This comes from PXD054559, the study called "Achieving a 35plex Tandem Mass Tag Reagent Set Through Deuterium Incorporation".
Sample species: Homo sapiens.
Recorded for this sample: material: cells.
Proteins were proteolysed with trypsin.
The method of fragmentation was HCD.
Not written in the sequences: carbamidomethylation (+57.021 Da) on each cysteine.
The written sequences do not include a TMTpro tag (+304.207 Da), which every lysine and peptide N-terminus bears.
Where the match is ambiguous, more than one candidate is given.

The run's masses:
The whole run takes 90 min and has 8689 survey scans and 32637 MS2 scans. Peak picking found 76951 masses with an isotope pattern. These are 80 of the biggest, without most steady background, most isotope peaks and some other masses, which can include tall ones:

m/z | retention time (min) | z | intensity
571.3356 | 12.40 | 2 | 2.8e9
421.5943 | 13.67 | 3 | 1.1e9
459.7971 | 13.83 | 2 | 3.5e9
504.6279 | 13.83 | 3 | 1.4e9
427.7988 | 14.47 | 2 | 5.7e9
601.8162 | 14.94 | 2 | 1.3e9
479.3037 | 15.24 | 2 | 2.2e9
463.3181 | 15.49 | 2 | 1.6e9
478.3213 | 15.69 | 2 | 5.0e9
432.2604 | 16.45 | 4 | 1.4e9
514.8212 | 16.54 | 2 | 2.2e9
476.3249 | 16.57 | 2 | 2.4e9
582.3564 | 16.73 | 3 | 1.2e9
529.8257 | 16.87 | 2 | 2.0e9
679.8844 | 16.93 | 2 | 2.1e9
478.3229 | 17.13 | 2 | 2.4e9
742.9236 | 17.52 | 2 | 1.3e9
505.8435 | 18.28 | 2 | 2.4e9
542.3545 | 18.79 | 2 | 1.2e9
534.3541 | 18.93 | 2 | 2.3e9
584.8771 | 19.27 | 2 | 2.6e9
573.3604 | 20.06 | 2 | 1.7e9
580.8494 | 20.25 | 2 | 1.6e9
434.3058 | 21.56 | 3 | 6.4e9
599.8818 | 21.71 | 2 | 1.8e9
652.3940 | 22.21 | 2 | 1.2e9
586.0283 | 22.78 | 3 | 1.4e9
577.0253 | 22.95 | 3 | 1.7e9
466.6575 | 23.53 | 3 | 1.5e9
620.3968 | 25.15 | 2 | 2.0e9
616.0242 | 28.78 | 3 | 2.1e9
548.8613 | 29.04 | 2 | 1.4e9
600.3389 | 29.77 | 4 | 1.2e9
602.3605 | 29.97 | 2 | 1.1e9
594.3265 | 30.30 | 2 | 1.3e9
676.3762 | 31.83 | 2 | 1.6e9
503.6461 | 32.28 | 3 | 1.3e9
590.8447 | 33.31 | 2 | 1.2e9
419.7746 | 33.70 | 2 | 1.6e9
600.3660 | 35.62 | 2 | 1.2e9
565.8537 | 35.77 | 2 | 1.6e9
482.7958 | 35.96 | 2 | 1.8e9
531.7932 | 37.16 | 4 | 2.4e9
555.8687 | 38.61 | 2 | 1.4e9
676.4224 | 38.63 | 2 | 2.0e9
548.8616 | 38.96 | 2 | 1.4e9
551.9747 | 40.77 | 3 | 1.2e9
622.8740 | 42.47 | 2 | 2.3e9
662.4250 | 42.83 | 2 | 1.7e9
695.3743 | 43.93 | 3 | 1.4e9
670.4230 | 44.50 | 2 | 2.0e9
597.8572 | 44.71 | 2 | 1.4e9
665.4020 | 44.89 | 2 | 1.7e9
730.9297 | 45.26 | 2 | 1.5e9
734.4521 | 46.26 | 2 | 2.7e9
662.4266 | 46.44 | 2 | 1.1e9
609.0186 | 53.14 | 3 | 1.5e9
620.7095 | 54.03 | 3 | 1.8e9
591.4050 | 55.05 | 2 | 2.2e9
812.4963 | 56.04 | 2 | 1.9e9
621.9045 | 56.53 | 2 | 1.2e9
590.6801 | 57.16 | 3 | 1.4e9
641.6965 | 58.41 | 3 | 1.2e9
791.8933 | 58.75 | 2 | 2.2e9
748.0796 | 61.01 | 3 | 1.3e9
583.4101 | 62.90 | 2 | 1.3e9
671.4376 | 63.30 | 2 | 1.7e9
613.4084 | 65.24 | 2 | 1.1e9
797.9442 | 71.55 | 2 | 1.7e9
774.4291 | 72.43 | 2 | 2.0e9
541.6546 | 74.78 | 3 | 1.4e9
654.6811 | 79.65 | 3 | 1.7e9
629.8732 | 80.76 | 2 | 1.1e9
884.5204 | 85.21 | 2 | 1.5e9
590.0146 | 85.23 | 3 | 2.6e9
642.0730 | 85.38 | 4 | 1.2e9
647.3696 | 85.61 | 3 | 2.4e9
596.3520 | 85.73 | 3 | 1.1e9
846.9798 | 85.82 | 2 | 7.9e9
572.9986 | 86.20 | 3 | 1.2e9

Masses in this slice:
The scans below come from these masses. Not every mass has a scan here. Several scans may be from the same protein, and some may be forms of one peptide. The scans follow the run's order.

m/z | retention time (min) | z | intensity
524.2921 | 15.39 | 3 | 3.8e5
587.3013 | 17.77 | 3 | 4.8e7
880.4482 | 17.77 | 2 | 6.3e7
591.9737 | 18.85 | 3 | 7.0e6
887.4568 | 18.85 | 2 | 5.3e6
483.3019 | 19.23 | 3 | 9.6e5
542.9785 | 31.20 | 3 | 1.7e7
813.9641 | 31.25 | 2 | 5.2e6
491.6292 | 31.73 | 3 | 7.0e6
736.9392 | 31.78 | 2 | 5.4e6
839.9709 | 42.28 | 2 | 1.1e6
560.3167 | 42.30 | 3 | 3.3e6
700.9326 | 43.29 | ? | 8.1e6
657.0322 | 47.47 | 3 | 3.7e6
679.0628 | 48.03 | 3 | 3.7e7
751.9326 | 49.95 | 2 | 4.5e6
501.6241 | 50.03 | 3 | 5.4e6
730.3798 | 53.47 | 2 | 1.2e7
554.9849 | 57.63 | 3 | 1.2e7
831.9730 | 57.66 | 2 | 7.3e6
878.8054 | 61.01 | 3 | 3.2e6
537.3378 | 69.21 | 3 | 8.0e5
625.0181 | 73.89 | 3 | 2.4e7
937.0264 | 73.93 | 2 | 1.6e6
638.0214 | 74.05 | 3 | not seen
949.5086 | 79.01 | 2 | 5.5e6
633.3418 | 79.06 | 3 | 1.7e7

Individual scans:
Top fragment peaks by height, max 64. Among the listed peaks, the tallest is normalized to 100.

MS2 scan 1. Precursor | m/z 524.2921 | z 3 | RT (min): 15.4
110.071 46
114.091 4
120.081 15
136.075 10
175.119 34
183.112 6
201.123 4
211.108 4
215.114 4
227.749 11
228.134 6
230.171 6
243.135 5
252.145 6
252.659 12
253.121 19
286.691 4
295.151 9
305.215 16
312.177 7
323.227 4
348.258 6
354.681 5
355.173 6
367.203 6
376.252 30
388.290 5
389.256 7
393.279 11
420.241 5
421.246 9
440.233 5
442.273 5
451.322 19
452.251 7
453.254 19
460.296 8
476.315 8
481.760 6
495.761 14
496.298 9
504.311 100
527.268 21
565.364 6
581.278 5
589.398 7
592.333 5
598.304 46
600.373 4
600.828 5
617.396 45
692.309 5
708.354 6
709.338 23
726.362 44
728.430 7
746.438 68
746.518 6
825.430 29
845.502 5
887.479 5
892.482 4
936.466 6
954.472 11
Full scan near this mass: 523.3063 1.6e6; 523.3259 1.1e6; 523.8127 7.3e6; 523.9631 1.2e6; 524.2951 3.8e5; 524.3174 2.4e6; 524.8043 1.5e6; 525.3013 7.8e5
Candidate peptides: {"AQLEVQASQHR": 0.99}
Protein: CAP-Gly domain-containing linker protein 2 (CLIP2, Q9UDT6)
Fragment annotation: {"H immonium": 110.07, "y1": 175.12, "VQ internal": 228.13, "LE internal": 243.14, "y2-NH3": 295.15, "whole tag": 305.22, "y2": 312.18, "a1": 348.26, "y6-H2O^2+": 354.68, "y6-NH3^2+": 355.17, "b1": 376.25, "y3": 440.23, "a2": 476.32, "b2": 504.31, "y4": 527.27, "y5-NH3": 581.28, "a3": 589.40, "y5": 598.30, "b3-NH3": 600.37, "b3": 617.40, "y6-H2O": 708.35, "y6-NH3": 709.34, "y6": 726.36, "b4-H2O": 728.43, "b4": 746.44, "y7": 825.43, "b5": 845.50, "y8-H2O": 936.47, "y8": 954.47}

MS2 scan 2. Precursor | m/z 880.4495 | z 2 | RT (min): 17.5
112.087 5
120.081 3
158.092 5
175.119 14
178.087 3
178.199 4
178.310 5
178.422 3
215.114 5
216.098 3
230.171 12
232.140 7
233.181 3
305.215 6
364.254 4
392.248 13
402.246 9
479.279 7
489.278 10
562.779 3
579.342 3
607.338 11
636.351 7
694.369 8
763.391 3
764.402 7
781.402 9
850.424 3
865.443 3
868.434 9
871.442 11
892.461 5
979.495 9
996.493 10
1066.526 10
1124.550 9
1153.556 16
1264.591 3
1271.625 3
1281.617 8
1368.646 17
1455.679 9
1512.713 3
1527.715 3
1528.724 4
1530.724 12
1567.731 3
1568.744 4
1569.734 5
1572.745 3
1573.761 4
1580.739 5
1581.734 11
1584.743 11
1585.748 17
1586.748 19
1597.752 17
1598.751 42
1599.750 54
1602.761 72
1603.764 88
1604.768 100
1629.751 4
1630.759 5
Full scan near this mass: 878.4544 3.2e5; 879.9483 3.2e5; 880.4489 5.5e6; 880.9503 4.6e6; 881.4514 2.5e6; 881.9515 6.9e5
Candidate peptides: {"SSQSSSQQFSGIGR": 0.99}
Protein: Probable ATP-dependent RNA helicase DDX17 (DDX17, Q92841)
Fragment annotation: {"R-NH3 immonium": 112.09, "F immonium": 120.08, "y1-NH3": 158.09, "y1": 175.12, "y2-NH3": 215.11, "y2": 232.14, "whole tag": 305.22, "a1": 364.25, "b1": 392.25, "y4": 402.25, "b2": 479.28, "y5": 489.28, "a3": 579.34, "b3": 607.34, "y6": 636.35, "b4": 694.37, "b5-H2O": 763.39, "y7": 764.40, "b5": 781.40, "b6-H2O": 850.42, "b6": 868.43, "prec-H2O^2+": 871.44, "y8": 892.46, "y9": 979.50, "b7": 996.49, "y10": 1066.53, "b8": 1124.55, "y11": 1153.56, "y12-NH3": 1264.59, "b9": 1271.63, "y12": 1281.62, "y13": 1368.65, "b13-NH3": 1568.74, "b13-NH3 iso1": 1569.73}

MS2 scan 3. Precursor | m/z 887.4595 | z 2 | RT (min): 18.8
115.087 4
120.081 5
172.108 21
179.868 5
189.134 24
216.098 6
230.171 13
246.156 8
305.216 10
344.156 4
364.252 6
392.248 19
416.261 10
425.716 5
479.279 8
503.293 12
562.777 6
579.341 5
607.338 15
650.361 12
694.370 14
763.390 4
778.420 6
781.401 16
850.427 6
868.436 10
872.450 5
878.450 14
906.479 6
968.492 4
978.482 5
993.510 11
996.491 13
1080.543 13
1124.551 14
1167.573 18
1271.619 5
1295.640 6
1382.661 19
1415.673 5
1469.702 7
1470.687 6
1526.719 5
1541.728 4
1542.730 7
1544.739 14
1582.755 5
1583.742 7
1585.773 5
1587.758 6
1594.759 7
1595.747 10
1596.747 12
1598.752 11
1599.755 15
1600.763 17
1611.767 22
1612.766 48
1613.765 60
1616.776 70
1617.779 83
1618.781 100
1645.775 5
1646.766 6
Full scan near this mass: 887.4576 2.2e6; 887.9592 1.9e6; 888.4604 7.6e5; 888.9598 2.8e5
Relative to scan 2, this peptide measures about 14.02 Da heavier. Shared peaks include that scan's b2, b3, b4, b5, b6, b7, b8 and b9. Shifted by that mass: that scan's y1 to 189.13, y2 to 246.16, y4 to 416.26, y5 to 503.29, y6 to 650.36.
Candidate peptides: {"SSQSSSQQFSGIGR[+14.0157]": 0.90}
Protein: Probable ATP-dependent RNA helicase DDX17 (DDX17, Q92841)
Fragment annotation: {"F immonium": 120.08, "y1-NH3": 172.11, "y1": 189.13, "y2": 246.16, "whole tag": 305.22, "SQQ internal": 344.16, "a1": 364.25, "b1": 392.25, "y4": 416.26, "b2": 479.28, "y5": 503.29, "a3": 579.34, "b3": 607.34, "y6": 650.36, "b4": 694.37, "b5-H2O": 763.39, "y7": 778.42, "b5": 781.40, "b6-H2O": 850.43, "b6": 868.44, "prec-H2O^2+": 878.45, "y8": 906.48, "a7": 968.49, "b7-H2O": 978.48, "y9": 993.51, "b7": 996.49, "y10": 1080.54, "b8": 1124.55, "y11": 1167.57, "b9": 1271.62, "y12": 1295.64, "y13": 1382.66, "b11": 1415.67, "b13": 1585.77}

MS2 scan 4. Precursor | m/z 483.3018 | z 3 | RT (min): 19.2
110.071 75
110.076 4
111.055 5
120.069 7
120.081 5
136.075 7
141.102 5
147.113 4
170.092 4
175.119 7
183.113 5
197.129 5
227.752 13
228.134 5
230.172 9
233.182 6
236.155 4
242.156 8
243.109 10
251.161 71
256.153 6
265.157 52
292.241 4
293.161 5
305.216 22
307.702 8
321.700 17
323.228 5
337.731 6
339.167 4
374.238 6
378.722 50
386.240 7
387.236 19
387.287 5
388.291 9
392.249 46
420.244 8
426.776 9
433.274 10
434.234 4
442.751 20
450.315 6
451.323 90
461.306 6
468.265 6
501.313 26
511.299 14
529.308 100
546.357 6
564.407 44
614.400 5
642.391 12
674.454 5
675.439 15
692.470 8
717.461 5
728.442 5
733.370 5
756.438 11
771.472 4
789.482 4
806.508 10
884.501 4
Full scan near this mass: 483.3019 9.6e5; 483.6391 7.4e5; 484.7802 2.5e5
Candidate peptides: {"SHLNQLK": 0.99}
Protein: tRNA dimethylallyltransferase (TRIT1, Q9H3H1)
Fragment annotation: {"H immonium": 110.07, "LN internal": 228.13, "NQ internal": 243.11, "b2-H2O^2+": 256.15, "b2^2+": 265.16, "whole tag": 305.22, "b3^2+": 321.70, "b4^2+": 378.72, "b1": 392.25, "b5-NH3^2+": 434.23, "b5^2+": 442.75, "y1": 451.32, "a2": 501.31, "b2-H2O": 511.30, "b2": 529.31, "y2": 564.41, "a3": 614.40, "b3": 642.39, "y3-H2O": 674.45, "y3-NH3": 675.44, "y3": 692.47, "a4": 728.44, "b4": 756.44, "y4-NH3": 789.48, "y4": 806.51, "b5": 884.50}

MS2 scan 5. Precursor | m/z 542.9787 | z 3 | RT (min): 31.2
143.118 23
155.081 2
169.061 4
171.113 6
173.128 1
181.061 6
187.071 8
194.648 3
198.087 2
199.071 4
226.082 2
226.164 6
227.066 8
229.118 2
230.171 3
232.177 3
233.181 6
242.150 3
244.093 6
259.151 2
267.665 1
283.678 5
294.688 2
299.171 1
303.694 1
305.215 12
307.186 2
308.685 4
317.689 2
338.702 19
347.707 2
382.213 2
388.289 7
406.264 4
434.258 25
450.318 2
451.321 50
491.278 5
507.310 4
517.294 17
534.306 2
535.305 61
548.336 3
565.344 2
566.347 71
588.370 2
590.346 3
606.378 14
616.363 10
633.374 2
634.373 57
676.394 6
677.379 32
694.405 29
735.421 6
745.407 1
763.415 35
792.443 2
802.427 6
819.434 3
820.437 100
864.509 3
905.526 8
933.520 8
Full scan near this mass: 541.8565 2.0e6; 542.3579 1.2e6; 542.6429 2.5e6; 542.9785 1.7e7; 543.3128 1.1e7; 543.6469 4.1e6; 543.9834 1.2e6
Candidate peptides: {"ETVEGLQDK": 0.99}
Protein: CAP-Gly domain-containing linker protein 2 (CLIP2, Q9UDT6)
Fragment annotation: {"GL-CO internal": 143.12, "EG-H2O internal": 169.06, "GL internal": 171.11, "EG internal": 187.07, "y1^2+": 226.16, "VE internal": 229.12, "LQ internal": 242.15, "QD internal": 244.09, "y2^2+": 283.68, "GLQ internal": 299.17, "whole tag": 305.22, "y3-H2O^2+": 338.70, "y3^2+": 347.71, "a1": 406.26, "b1": 434.26, "y1": 451.32, "a2": 507.31, "b2-H2O": 517.29, "b2": 535.31, "y2-H2O": 548.34, "y2": 566.35, "a3": 606.38, "b3-H2O": 616.36, "b3": 634.37, "y3-H2O": 676.39, "y3-NH3": 677.38, "y3": 694.41, "a4": 735.42, "b4-H2O": 745.41, "b4": 763.42, "a5": 792.44, "b5-H2O": 802.43, "b5": 820.44, "y5": 864.51, "a6": 905.53, "b6": 933.52}

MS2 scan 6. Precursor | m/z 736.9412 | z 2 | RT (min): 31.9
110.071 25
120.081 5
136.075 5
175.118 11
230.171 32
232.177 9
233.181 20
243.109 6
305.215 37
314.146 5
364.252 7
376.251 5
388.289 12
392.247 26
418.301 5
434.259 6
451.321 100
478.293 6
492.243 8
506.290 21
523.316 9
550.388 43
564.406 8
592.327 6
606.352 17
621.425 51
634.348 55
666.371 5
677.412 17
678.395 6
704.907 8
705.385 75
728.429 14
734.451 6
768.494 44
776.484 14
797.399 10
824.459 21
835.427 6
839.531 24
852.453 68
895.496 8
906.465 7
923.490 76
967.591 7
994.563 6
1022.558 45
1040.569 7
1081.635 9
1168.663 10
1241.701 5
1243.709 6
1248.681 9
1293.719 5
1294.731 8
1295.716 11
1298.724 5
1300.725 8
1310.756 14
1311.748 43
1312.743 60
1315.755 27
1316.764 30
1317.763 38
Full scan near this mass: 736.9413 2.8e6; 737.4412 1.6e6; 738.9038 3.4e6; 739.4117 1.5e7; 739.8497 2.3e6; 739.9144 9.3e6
Candidate peptides: {"SNQAFAVK": 0.99}
Protein: Ribosomal protein S6 kinase alpha-5 (RPS6KA5, O75582)
Fragment annotation: {"F immonium": 120.08, "NQ internal": 243.11, "whole tag": 305.22, "NQA internal": 314.15, "a1": 364.25, "b1": 392.25, "y1": 451.32, "a2": 478.29, "b2": 506.29, "y2": 550.39, "a3": 606.35, "y3": 621.43, "b3": 634.35, "b4": 705.39, "prec-NH3^2+": 728.43, "y4": 768.49, "a5": 824.46, "b5-NH3": 835.43, "y5": 839.53, "b5": 852.45, "a6": 895.50, "b6-NH3": 906.47, "b6": 923.49, "y6": 967.59, "a7": 994.56, "b7": 1022.56, "y7": 1081.64}

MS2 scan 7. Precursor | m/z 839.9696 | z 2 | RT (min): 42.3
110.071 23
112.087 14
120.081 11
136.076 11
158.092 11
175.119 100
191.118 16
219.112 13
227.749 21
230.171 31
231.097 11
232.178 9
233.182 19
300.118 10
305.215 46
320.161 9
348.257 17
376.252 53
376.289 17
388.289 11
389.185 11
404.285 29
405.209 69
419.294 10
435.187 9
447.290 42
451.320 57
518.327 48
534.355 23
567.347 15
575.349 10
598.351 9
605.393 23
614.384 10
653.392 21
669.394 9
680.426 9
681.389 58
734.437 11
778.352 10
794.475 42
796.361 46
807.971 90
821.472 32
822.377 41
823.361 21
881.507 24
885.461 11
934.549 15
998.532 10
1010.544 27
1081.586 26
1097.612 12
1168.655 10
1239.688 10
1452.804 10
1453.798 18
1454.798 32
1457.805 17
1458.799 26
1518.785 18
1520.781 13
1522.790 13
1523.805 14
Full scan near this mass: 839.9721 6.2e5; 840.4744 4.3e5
Candidate peptides: {"AAAYLSEAM[+15.9949]K": 0.99}
Protein: Nuclear receptor-binding factor 2 (NRBF2, Q96F24)
Fragment annotation: {"Y immonium": 136.08, "whole tag": 305.22, "a1": 348.26, "b1": 376.25, "a2": 419.29, "b2": 447.29, "y1": 451.32, "b3": 518.33, "y2-CH4SO": 534.36, "y2": 598.35, "y3-CH4SO": 605.39, "a4": 653.39, "y3": 669.39, "b4": 681.39, "y4-CH4SO": 734.44, "b5": 794.48, "prec-CH4SO^2+": 807.97, "y5-CH4SO": 821.47, "b6": 881.51, "y5": 885.46, "y6-CH4SO": 934.55, "b7": 1010.54, "b8": 1081.59, "y7-CH4SO": 1097.61, "y8-CH4SO": 1168.66, "y9-CH4SO": 1239.69}

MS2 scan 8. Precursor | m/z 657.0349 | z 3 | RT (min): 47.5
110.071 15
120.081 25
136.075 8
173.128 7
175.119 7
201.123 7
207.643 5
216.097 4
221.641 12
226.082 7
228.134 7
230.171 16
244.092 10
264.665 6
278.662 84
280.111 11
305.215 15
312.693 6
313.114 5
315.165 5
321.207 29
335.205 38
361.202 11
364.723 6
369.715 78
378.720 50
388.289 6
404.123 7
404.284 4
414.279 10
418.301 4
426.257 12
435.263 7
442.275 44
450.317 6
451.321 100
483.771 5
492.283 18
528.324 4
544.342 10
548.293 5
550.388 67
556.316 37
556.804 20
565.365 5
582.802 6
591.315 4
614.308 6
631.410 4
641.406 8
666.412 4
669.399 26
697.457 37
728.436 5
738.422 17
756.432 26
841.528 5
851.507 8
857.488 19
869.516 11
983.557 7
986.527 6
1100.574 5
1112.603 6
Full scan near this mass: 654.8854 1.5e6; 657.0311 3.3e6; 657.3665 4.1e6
Candidate peptides: {"HNLSLNECFVK": 0.99}
Protein: Forkhead box protein S1 (FOXS1, O43638) (or a close relative)
Fragment annotation: {"H immonium": 110.07, "F immonium": 120.08, "LS-CO internal": 173.13, "LS internal": 201.12, "NE-CO internal": 216.10, "b1^2+": 221.64, "NE-H2O internal": 226.08, "NL internal": 228.13, "NE internal": 244.09, "b2^2+": 278.66, "whole tag": 305.22, "NLS internal": 315.17, "b3^2+": 335.21, "b4-H2O^2+": 369.72, "b4^2+": 378.72, "NEC internal": 404.12, "a1": 414.28, "b5-H2O^2+": 426.26, "b5^2+": 435.26, "b1": 442.28, "y1": 451.32, "b6-NH3^2+": 483.77, "b6^2+": 492.28, "a2": 528.32, "b7-NH3^2+": 548.29, "y2": 550.39, "b2": 556.32, "b7^2+": 556.80, "a3": 641.41, "b3": 669.40, "y3": 697.46, "a4": 728.44, "b4-H2O": 738.42, "b4": 756.43, "a5": 841.53, "b5-H2O": 851.51, "y4": 857.49, "b5": 869.52, "b6": 983.56, "y5": 986.53, "y6": 1100.57, "b7": 1112.60}

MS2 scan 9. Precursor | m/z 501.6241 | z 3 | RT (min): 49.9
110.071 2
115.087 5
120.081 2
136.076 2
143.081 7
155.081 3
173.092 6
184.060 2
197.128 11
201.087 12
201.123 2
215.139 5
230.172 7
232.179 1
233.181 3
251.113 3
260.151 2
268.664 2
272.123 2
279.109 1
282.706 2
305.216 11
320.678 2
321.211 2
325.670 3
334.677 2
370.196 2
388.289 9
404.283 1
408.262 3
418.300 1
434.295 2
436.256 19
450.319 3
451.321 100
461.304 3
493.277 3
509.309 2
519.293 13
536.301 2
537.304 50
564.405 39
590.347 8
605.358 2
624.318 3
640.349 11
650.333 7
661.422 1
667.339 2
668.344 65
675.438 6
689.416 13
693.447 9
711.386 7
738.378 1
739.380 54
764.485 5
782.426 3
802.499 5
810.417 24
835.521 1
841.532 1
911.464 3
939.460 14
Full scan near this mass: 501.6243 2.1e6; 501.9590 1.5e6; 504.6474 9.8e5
Candidate peptides: {"MTMAAEIK": 0.99}
Protein: Ras-related protein Rab-1A (RAB1A, P62820) (or a close relative)
Fragment annotation: {"AA-CO internal": 115.09, "AA internal": 143.08, "AE-CO internal": 173.09, "AE internal": 201.09, "AAE internal": 272.12, "y2^2+": 282.71, "whole tag": 305.22, "a1": 408.26, "y1-NH3": 434.30, "b1": 436.26, "y1": 451.32, "a2": 509.31, "b2-H2O": 519.29, "b2": 537.30, "y2": 564.41, "a3": 640.35, "b3-H2O": 650.33, "b3": 668.34, "y3-H2O": 675.44, "y3": 693.45, "a4": 711.39, "b4": 739.38, "y4": 764.49, "a5": 782.43, "b5": 810.42, "y5": 835.52, "a6": 911.46, "b6": 939.46}

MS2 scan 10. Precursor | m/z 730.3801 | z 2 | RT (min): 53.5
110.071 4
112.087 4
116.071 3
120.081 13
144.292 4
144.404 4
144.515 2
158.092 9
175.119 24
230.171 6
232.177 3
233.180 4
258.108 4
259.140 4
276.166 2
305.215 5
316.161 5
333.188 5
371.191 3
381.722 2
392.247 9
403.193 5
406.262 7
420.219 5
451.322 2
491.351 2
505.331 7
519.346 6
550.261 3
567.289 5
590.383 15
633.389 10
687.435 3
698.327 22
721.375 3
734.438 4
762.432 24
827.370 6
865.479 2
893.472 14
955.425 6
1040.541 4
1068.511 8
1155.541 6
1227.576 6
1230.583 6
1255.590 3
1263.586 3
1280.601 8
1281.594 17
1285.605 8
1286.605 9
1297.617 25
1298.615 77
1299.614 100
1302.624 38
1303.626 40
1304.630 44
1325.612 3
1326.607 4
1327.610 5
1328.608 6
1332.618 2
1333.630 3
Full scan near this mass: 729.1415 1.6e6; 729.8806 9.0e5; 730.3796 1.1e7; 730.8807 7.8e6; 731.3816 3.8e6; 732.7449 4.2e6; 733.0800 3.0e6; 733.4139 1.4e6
Candidate peptides: {"SLQEMFSGTR": 0.99}
Protein: DNA-directed RNA polymerase, mitochondrial (POLRMT, O00411)
Fragment annotation: {"R-NH3 immonium": 112.09, "F immonium": 120.08, "y1-NH3": 158.09, "y1": 175.12, "y2-NH3": 259.14, "y2": 276.17, "whole tag": 305.22, "y3-NH3": 316.16, "y3": 333.19, "LQE internal": 371.19, "b1": 392.25, "y4-NH3": 403.19, "y4": 420.22, "b2": 505.33, "y5-NH3": 550.26, "y5": 567.29, "b3": 633.39, "y6": 698.33, "prec-H2O^2+": 721.38, "a4": 734.44, "b4": 762.43, "y7": 827.37, "a5": 865.48, "b5": 893.47, "y8": 955.43, "b6": 1040.54, "y9": 1068.51}

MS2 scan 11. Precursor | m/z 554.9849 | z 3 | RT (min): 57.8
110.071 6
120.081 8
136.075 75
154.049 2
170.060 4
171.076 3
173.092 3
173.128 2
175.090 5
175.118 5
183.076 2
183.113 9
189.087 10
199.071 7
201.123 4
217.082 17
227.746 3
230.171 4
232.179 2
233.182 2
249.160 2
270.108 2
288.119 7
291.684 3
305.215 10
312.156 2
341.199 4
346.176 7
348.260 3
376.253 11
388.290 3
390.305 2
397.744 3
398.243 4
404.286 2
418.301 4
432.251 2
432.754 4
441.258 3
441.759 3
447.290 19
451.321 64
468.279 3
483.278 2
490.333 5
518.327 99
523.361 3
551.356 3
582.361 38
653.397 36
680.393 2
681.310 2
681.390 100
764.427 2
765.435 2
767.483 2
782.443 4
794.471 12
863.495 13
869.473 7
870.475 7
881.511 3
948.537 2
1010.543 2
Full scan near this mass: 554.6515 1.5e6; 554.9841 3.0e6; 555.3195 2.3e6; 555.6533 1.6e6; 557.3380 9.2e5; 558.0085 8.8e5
Compared with scan 7, this peptide measures about 15.99 Da lighter. Shared peaks include scan 7's b1, b2, b3, b4, b5, b6, b7 and y1. Moved by the same mass: that scan's y2 to 582.36, y3 to 653.40, y5 to 869.47.
Candidate peptides: {"AAAYLSEAMK": 0.99}
Protein: Nuclear receptor-binding factor 2 (NRBF2, Q96F24)
Fragment annotation: {"Y immonium": 136.08, "LS-CO internal": 173.13, "LS-H2O internal": 183.11, "SE-CO internal": 189.09, "SE-H2O internal": 199.07, "LS internal": 201.12, "SE internal": 217.08, "SEA-H2O internal": 270.11, "SEA internal": 288.12, "y2^2+": 291.68, "whole tag": 305.22, "a1": 348.26, "b1": 376.25, "b2": 447.29, "y1": 451.32, "a3": 490.33, "b3": 518.33, "y2": 582.36, "y3": 653.40, "b4": 681.39, "y4-H2O": 764.43, "y4": 782.44, "b5": 794.47, "b6-H2O": 863.50, "y5": 869.47, "y5 iso1": 870.48, "b6": 881.51, "b7": 1010.54}

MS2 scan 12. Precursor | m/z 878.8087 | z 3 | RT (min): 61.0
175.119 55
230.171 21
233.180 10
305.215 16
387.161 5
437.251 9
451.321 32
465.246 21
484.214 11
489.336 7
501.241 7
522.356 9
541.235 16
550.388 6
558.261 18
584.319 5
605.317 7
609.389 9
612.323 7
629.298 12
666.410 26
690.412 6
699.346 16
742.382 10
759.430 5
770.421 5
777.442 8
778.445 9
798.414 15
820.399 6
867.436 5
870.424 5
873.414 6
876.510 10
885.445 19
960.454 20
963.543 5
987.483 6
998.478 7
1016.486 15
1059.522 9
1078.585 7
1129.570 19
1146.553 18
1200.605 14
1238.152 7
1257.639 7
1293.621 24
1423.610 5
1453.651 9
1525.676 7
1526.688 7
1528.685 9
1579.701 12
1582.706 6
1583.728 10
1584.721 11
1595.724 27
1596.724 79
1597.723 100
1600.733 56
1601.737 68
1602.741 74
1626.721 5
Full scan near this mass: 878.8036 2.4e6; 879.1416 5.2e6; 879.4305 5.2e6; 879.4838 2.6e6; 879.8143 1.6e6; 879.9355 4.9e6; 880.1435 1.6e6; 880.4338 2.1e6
Candidate peptides: {"ALSNSVSNMGLSESSSLGSAK": 0.90}
Protein: Forkhead box protein O3 (FOXO3, O43524)
Fragment annotation: {"whole tag": 305.22, "y1": 451.32, "b2": 489.34, "y2": 522.36, "y3": 609.39, "y4": 666.41, "b4": 690.41, "b5-H2O": 759.43, "b5": 777.44, "b6": 876.51, "b7": 963.54}

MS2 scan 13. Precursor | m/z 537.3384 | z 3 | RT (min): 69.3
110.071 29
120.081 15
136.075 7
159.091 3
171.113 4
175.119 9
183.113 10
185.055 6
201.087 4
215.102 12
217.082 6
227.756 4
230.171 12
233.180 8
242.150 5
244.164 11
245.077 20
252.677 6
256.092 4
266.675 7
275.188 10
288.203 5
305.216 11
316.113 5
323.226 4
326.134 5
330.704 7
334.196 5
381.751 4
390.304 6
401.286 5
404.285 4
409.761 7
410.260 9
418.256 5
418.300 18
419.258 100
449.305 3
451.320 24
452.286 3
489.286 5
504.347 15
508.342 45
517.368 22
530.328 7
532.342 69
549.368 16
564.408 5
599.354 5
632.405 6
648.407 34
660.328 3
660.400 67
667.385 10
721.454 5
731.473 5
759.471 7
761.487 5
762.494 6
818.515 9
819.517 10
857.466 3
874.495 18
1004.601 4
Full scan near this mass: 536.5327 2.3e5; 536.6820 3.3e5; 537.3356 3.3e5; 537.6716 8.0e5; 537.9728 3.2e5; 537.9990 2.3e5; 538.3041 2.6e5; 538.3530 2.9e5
Candidate peptides: {"LVMLGAGGVGK": 0.99}
Protein: GTP-binding protein Rit1 (RIT1, Q92963)
Fragment annotation: {"LGA internal": 242.15, "whole tag": 305.22, "a1": 390.30, "b1": 418.30, "y1": 451.32, "y2": 508.34, "b2": 517.37, "b3": 648.41, "y5": 721.45, "b4": 761.49, "b5": 818.52, "b5 iso1": 819.52}

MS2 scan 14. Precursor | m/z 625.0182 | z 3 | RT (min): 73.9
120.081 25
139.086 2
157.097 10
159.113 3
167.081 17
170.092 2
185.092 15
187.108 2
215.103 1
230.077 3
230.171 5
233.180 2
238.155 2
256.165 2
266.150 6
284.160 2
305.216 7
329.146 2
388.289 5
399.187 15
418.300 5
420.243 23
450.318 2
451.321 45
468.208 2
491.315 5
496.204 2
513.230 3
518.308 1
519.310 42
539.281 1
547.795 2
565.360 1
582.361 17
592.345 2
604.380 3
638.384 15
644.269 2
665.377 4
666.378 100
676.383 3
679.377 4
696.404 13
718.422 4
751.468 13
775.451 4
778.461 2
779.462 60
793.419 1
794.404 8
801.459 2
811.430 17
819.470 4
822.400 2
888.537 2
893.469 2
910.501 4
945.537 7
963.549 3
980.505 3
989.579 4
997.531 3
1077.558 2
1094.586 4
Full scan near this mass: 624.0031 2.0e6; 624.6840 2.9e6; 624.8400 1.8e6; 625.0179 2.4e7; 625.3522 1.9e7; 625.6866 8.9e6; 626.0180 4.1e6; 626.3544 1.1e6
Candidate peptides: {"DVFLPSVDNMK": 0.99}
Protein: VIP36-like protein (LMAN2L, Q9H0V9)
Fragment annotation: {"F immonium": 120.08, "PS-CO internal": 157.10, "SV-CO internal": 159.11, "PS-H2O internal": 167.08, "PS internal": 185.09, "SV internal": 187.11, "VD internal": 215.10, "DN internal": 230.08, "PSV-H2O internal": 266.15, "PSV internal": 284.16, "whole tag": 305.22, "VDN internal": 329.15, "PSVD internal": 399.19, "b1": 420.24, "y1": 451.32, "a2": 491.32, "PSVDN internal": 513.23, "b2": 519.31, "y7-NH3^2+": 539.28, "y7^2+": 547.80, "y2": 582.36, "a3": 638.38, "PSVDNM internal": 644.27, "b3": 666.38, "y3-NH3": 679.38, "y3": 696.40, "a4": 751.47, "b4": 779.46, "y4-H2O": 793.42, "y4-NH3": 794.40, "y4": 811.43, "y5-NH3": 893.47, "y5": 910.50, "b6-H2O": 945.54, "b6": 963.55, "y6-NH3": 980.51, "y6": 997.53, "y7-NH3": 1077.56, "y7": 1094.59}

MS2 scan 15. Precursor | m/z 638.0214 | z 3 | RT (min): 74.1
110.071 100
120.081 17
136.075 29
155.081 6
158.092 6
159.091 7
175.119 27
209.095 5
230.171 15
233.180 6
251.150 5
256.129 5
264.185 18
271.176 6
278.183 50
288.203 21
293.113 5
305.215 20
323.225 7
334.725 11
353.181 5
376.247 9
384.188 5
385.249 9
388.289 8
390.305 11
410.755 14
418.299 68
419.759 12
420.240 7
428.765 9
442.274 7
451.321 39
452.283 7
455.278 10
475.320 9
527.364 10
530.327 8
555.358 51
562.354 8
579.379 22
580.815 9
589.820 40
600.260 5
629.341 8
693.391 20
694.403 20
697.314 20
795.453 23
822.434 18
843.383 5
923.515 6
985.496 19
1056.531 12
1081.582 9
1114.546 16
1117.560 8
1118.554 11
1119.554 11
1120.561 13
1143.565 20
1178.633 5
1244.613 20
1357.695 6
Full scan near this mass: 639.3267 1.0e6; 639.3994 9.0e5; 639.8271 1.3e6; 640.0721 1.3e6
Candidate peptides: {"LHLTSAYEYLELR": 0.99}
Protein: Sodium-dependent multivitamin transporter (SLC5A6, Q9Y289)
Fragment annotation: {"H immonium": 110.07, "Y immonium": 136.08, "y1-NH3": 158.09, "y1": 175.12, "HL internal": 251.15, "y2-NH3": 271.18, "b2^2+": 278.18, "y2": 288.20, "YE internal": 293.11, "whole tag": 305.22, "b3^2+": 334.73, "b4-H2O^2+": 376.25, "b4^2+": 385.25, "a1": 390.31, "b1": 418.30, "b5-H2O^2+": 419.76, "b5^2+": 428.77, "b6-H2O^2+": 455.28, "a2": 527.36, "y4": 530.33, "b2": 555.36, "y5": 693.39, "y6": 822.43, "y7": 985.50, "y8": 1056.53, "y9": 1143.57, "y10": 1244.61, "y11": 1357.70}

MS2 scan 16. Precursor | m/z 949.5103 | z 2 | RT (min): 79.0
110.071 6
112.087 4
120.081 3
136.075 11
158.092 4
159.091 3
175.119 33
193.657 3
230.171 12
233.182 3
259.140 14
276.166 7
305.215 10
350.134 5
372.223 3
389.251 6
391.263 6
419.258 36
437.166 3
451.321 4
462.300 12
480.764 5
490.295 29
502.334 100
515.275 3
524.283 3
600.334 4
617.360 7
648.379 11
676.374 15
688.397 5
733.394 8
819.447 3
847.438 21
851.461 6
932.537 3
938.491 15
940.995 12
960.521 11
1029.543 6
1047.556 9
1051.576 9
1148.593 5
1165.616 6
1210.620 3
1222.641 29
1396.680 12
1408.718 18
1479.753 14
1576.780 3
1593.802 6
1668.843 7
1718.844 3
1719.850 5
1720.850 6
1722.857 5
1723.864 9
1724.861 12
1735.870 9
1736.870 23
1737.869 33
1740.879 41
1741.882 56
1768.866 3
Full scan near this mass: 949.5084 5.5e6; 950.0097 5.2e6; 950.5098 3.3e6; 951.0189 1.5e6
Candidate peptides: {"NAWGNLSYADLITR": 0.99}
Protein: Forkhead box protein O3 (FOXO3, O43524) (or a close relative)
Fragment annotation: {"R-NH3 immonium": 112.09, "Y immonium": 136.08, "y1-NH3": 158.09, "W immonium": 159.09, "y1": 175.12, "y2-NH3": 259.14, "y2": 276.17, "whole tag": 305.22, "YAD internal": 350.13, "y3-NH3": 372.22, "y3": 389.25, "a1": 391.26, "b1": 419.26, "SYAD internal": 437.17, "a2": 462.30, "b2": 490.30, "y4": 502.33, "y5-NH3": 600.33, "y5": 617.36, "a3": 648.38, "b3": 676.37, "y6": 688.40, "b4": 733.39, "a5": 819.45, "b5": 847.44, "y7": 851.46, "y8": 938.49, "prec-NH3^2+": 941.00, "b6": 960.52, "b7-H2O": 1029.54, "b7": 1047.56, "y9": 1051.58, "y10-NH3": 1148.59, "y10": 1165.62, "b8": 1210.62, "y11": 1222.64, "b10": 1396.68, "y12": 1408.72, "y13": 1479.75}

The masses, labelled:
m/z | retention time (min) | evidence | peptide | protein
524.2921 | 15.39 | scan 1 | AQLEVQASQHR | CLIP2
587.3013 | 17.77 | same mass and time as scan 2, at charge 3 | SSQSSSQQFSGIGR | DDX17
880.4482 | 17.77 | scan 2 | SSQSSSQQFSGIGR | DDX17
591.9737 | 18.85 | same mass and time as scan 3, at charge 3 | SSQSSSQQFSGIGR[+14.0157] | DDX17
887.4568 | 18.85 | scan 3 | SSQSSSQQFSGIGR[+14.0157] | DDX17
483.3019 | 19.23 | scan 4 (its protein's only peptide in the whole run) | SHLNQLK | TRIT1 (rests on one peptide)
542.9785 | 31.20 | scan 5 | ETVEGLQDK | CLIP2
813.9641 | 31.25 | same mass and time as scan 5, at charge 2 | ETVEGLQDK | CLIP2
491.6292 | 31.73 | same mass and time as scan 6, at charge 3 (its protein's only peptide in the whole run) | SNQAFAVK | RPS6KA5 (rests on one peptide)
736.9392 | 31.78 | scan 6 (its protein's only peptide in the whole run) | SNQAFAVK | RPS6KA5 (rests on one peptide)
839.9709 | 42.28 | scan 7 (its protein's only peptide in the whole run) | AAAYLSEAM[+15.9949]K | NRBF2 (rests on one peptide)
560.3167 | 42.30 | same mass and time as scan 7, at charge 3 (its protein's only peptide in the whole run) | AAAYLSEAM[+15.9949]K | NRBF2 (rests on one peptide)
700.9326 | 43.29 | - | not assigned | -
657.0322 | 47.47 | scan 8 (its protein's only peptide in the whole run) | HNLSLNECFVK | FOXS1 (or a close relative) (rests on one peptide)
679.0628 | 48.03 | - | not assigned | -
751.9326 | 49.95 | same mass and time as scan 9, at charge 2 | MTMAAEIK | RAB1A (or a close relative)
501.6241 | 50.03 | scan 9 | MTMAAEIK | RAB1A (or a close relative)
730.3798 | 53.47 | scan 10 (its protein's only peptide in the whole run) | SLQEMFSGTR | POLRMT (rests on one peptide)
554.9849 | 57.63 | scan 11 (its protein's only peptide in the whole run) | AAAYLSEAMK | NRBF2 (rests on one peptide)
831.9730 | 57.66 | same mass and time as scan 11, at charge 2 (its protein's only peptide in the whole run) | AAAYLSEAMK | NRBF2 (rests on one peptide)
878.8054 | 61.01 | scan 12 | ALSNSVSNMGLSESSSLGSAK | FOXO3
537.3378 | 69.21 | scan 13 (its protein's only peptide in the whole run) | LVMLGAGGVGK | RIT1 (rests on one peptide)
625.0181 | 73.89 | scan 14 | DVFLPSVDNMK | LMAN2L
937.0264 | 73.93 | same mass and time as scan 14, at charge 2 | DVFLPSVDNMK | LMAN2L
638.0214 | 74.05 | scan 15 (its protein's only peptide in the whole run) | LHLTSAYEYLELR | SLC5A6 (rests on one peptide)
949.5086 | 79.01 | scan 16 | NAWGNLSYADLITR | FOXO3 (or a close relative)
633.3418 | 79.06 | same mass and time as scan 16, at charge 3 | NAWGNLSYADLITR | FOXO3 (or a close relative)

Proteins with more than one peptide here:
- Scans 1 and 5: 2 peptides of CAP-Gly domain-containing linker protein 2 (CLIP2, Q9UDT6). These scans cover residues 705-715 and 823-831 of its 1046 residues.
- Scans 12 and 16: 2 peptides of Forkhead box protein O3 (FOXO3, O43524). These scans cover residues 155-168 and 549-569 of its 673 residues. 1 of the peptides could also come from a close relative.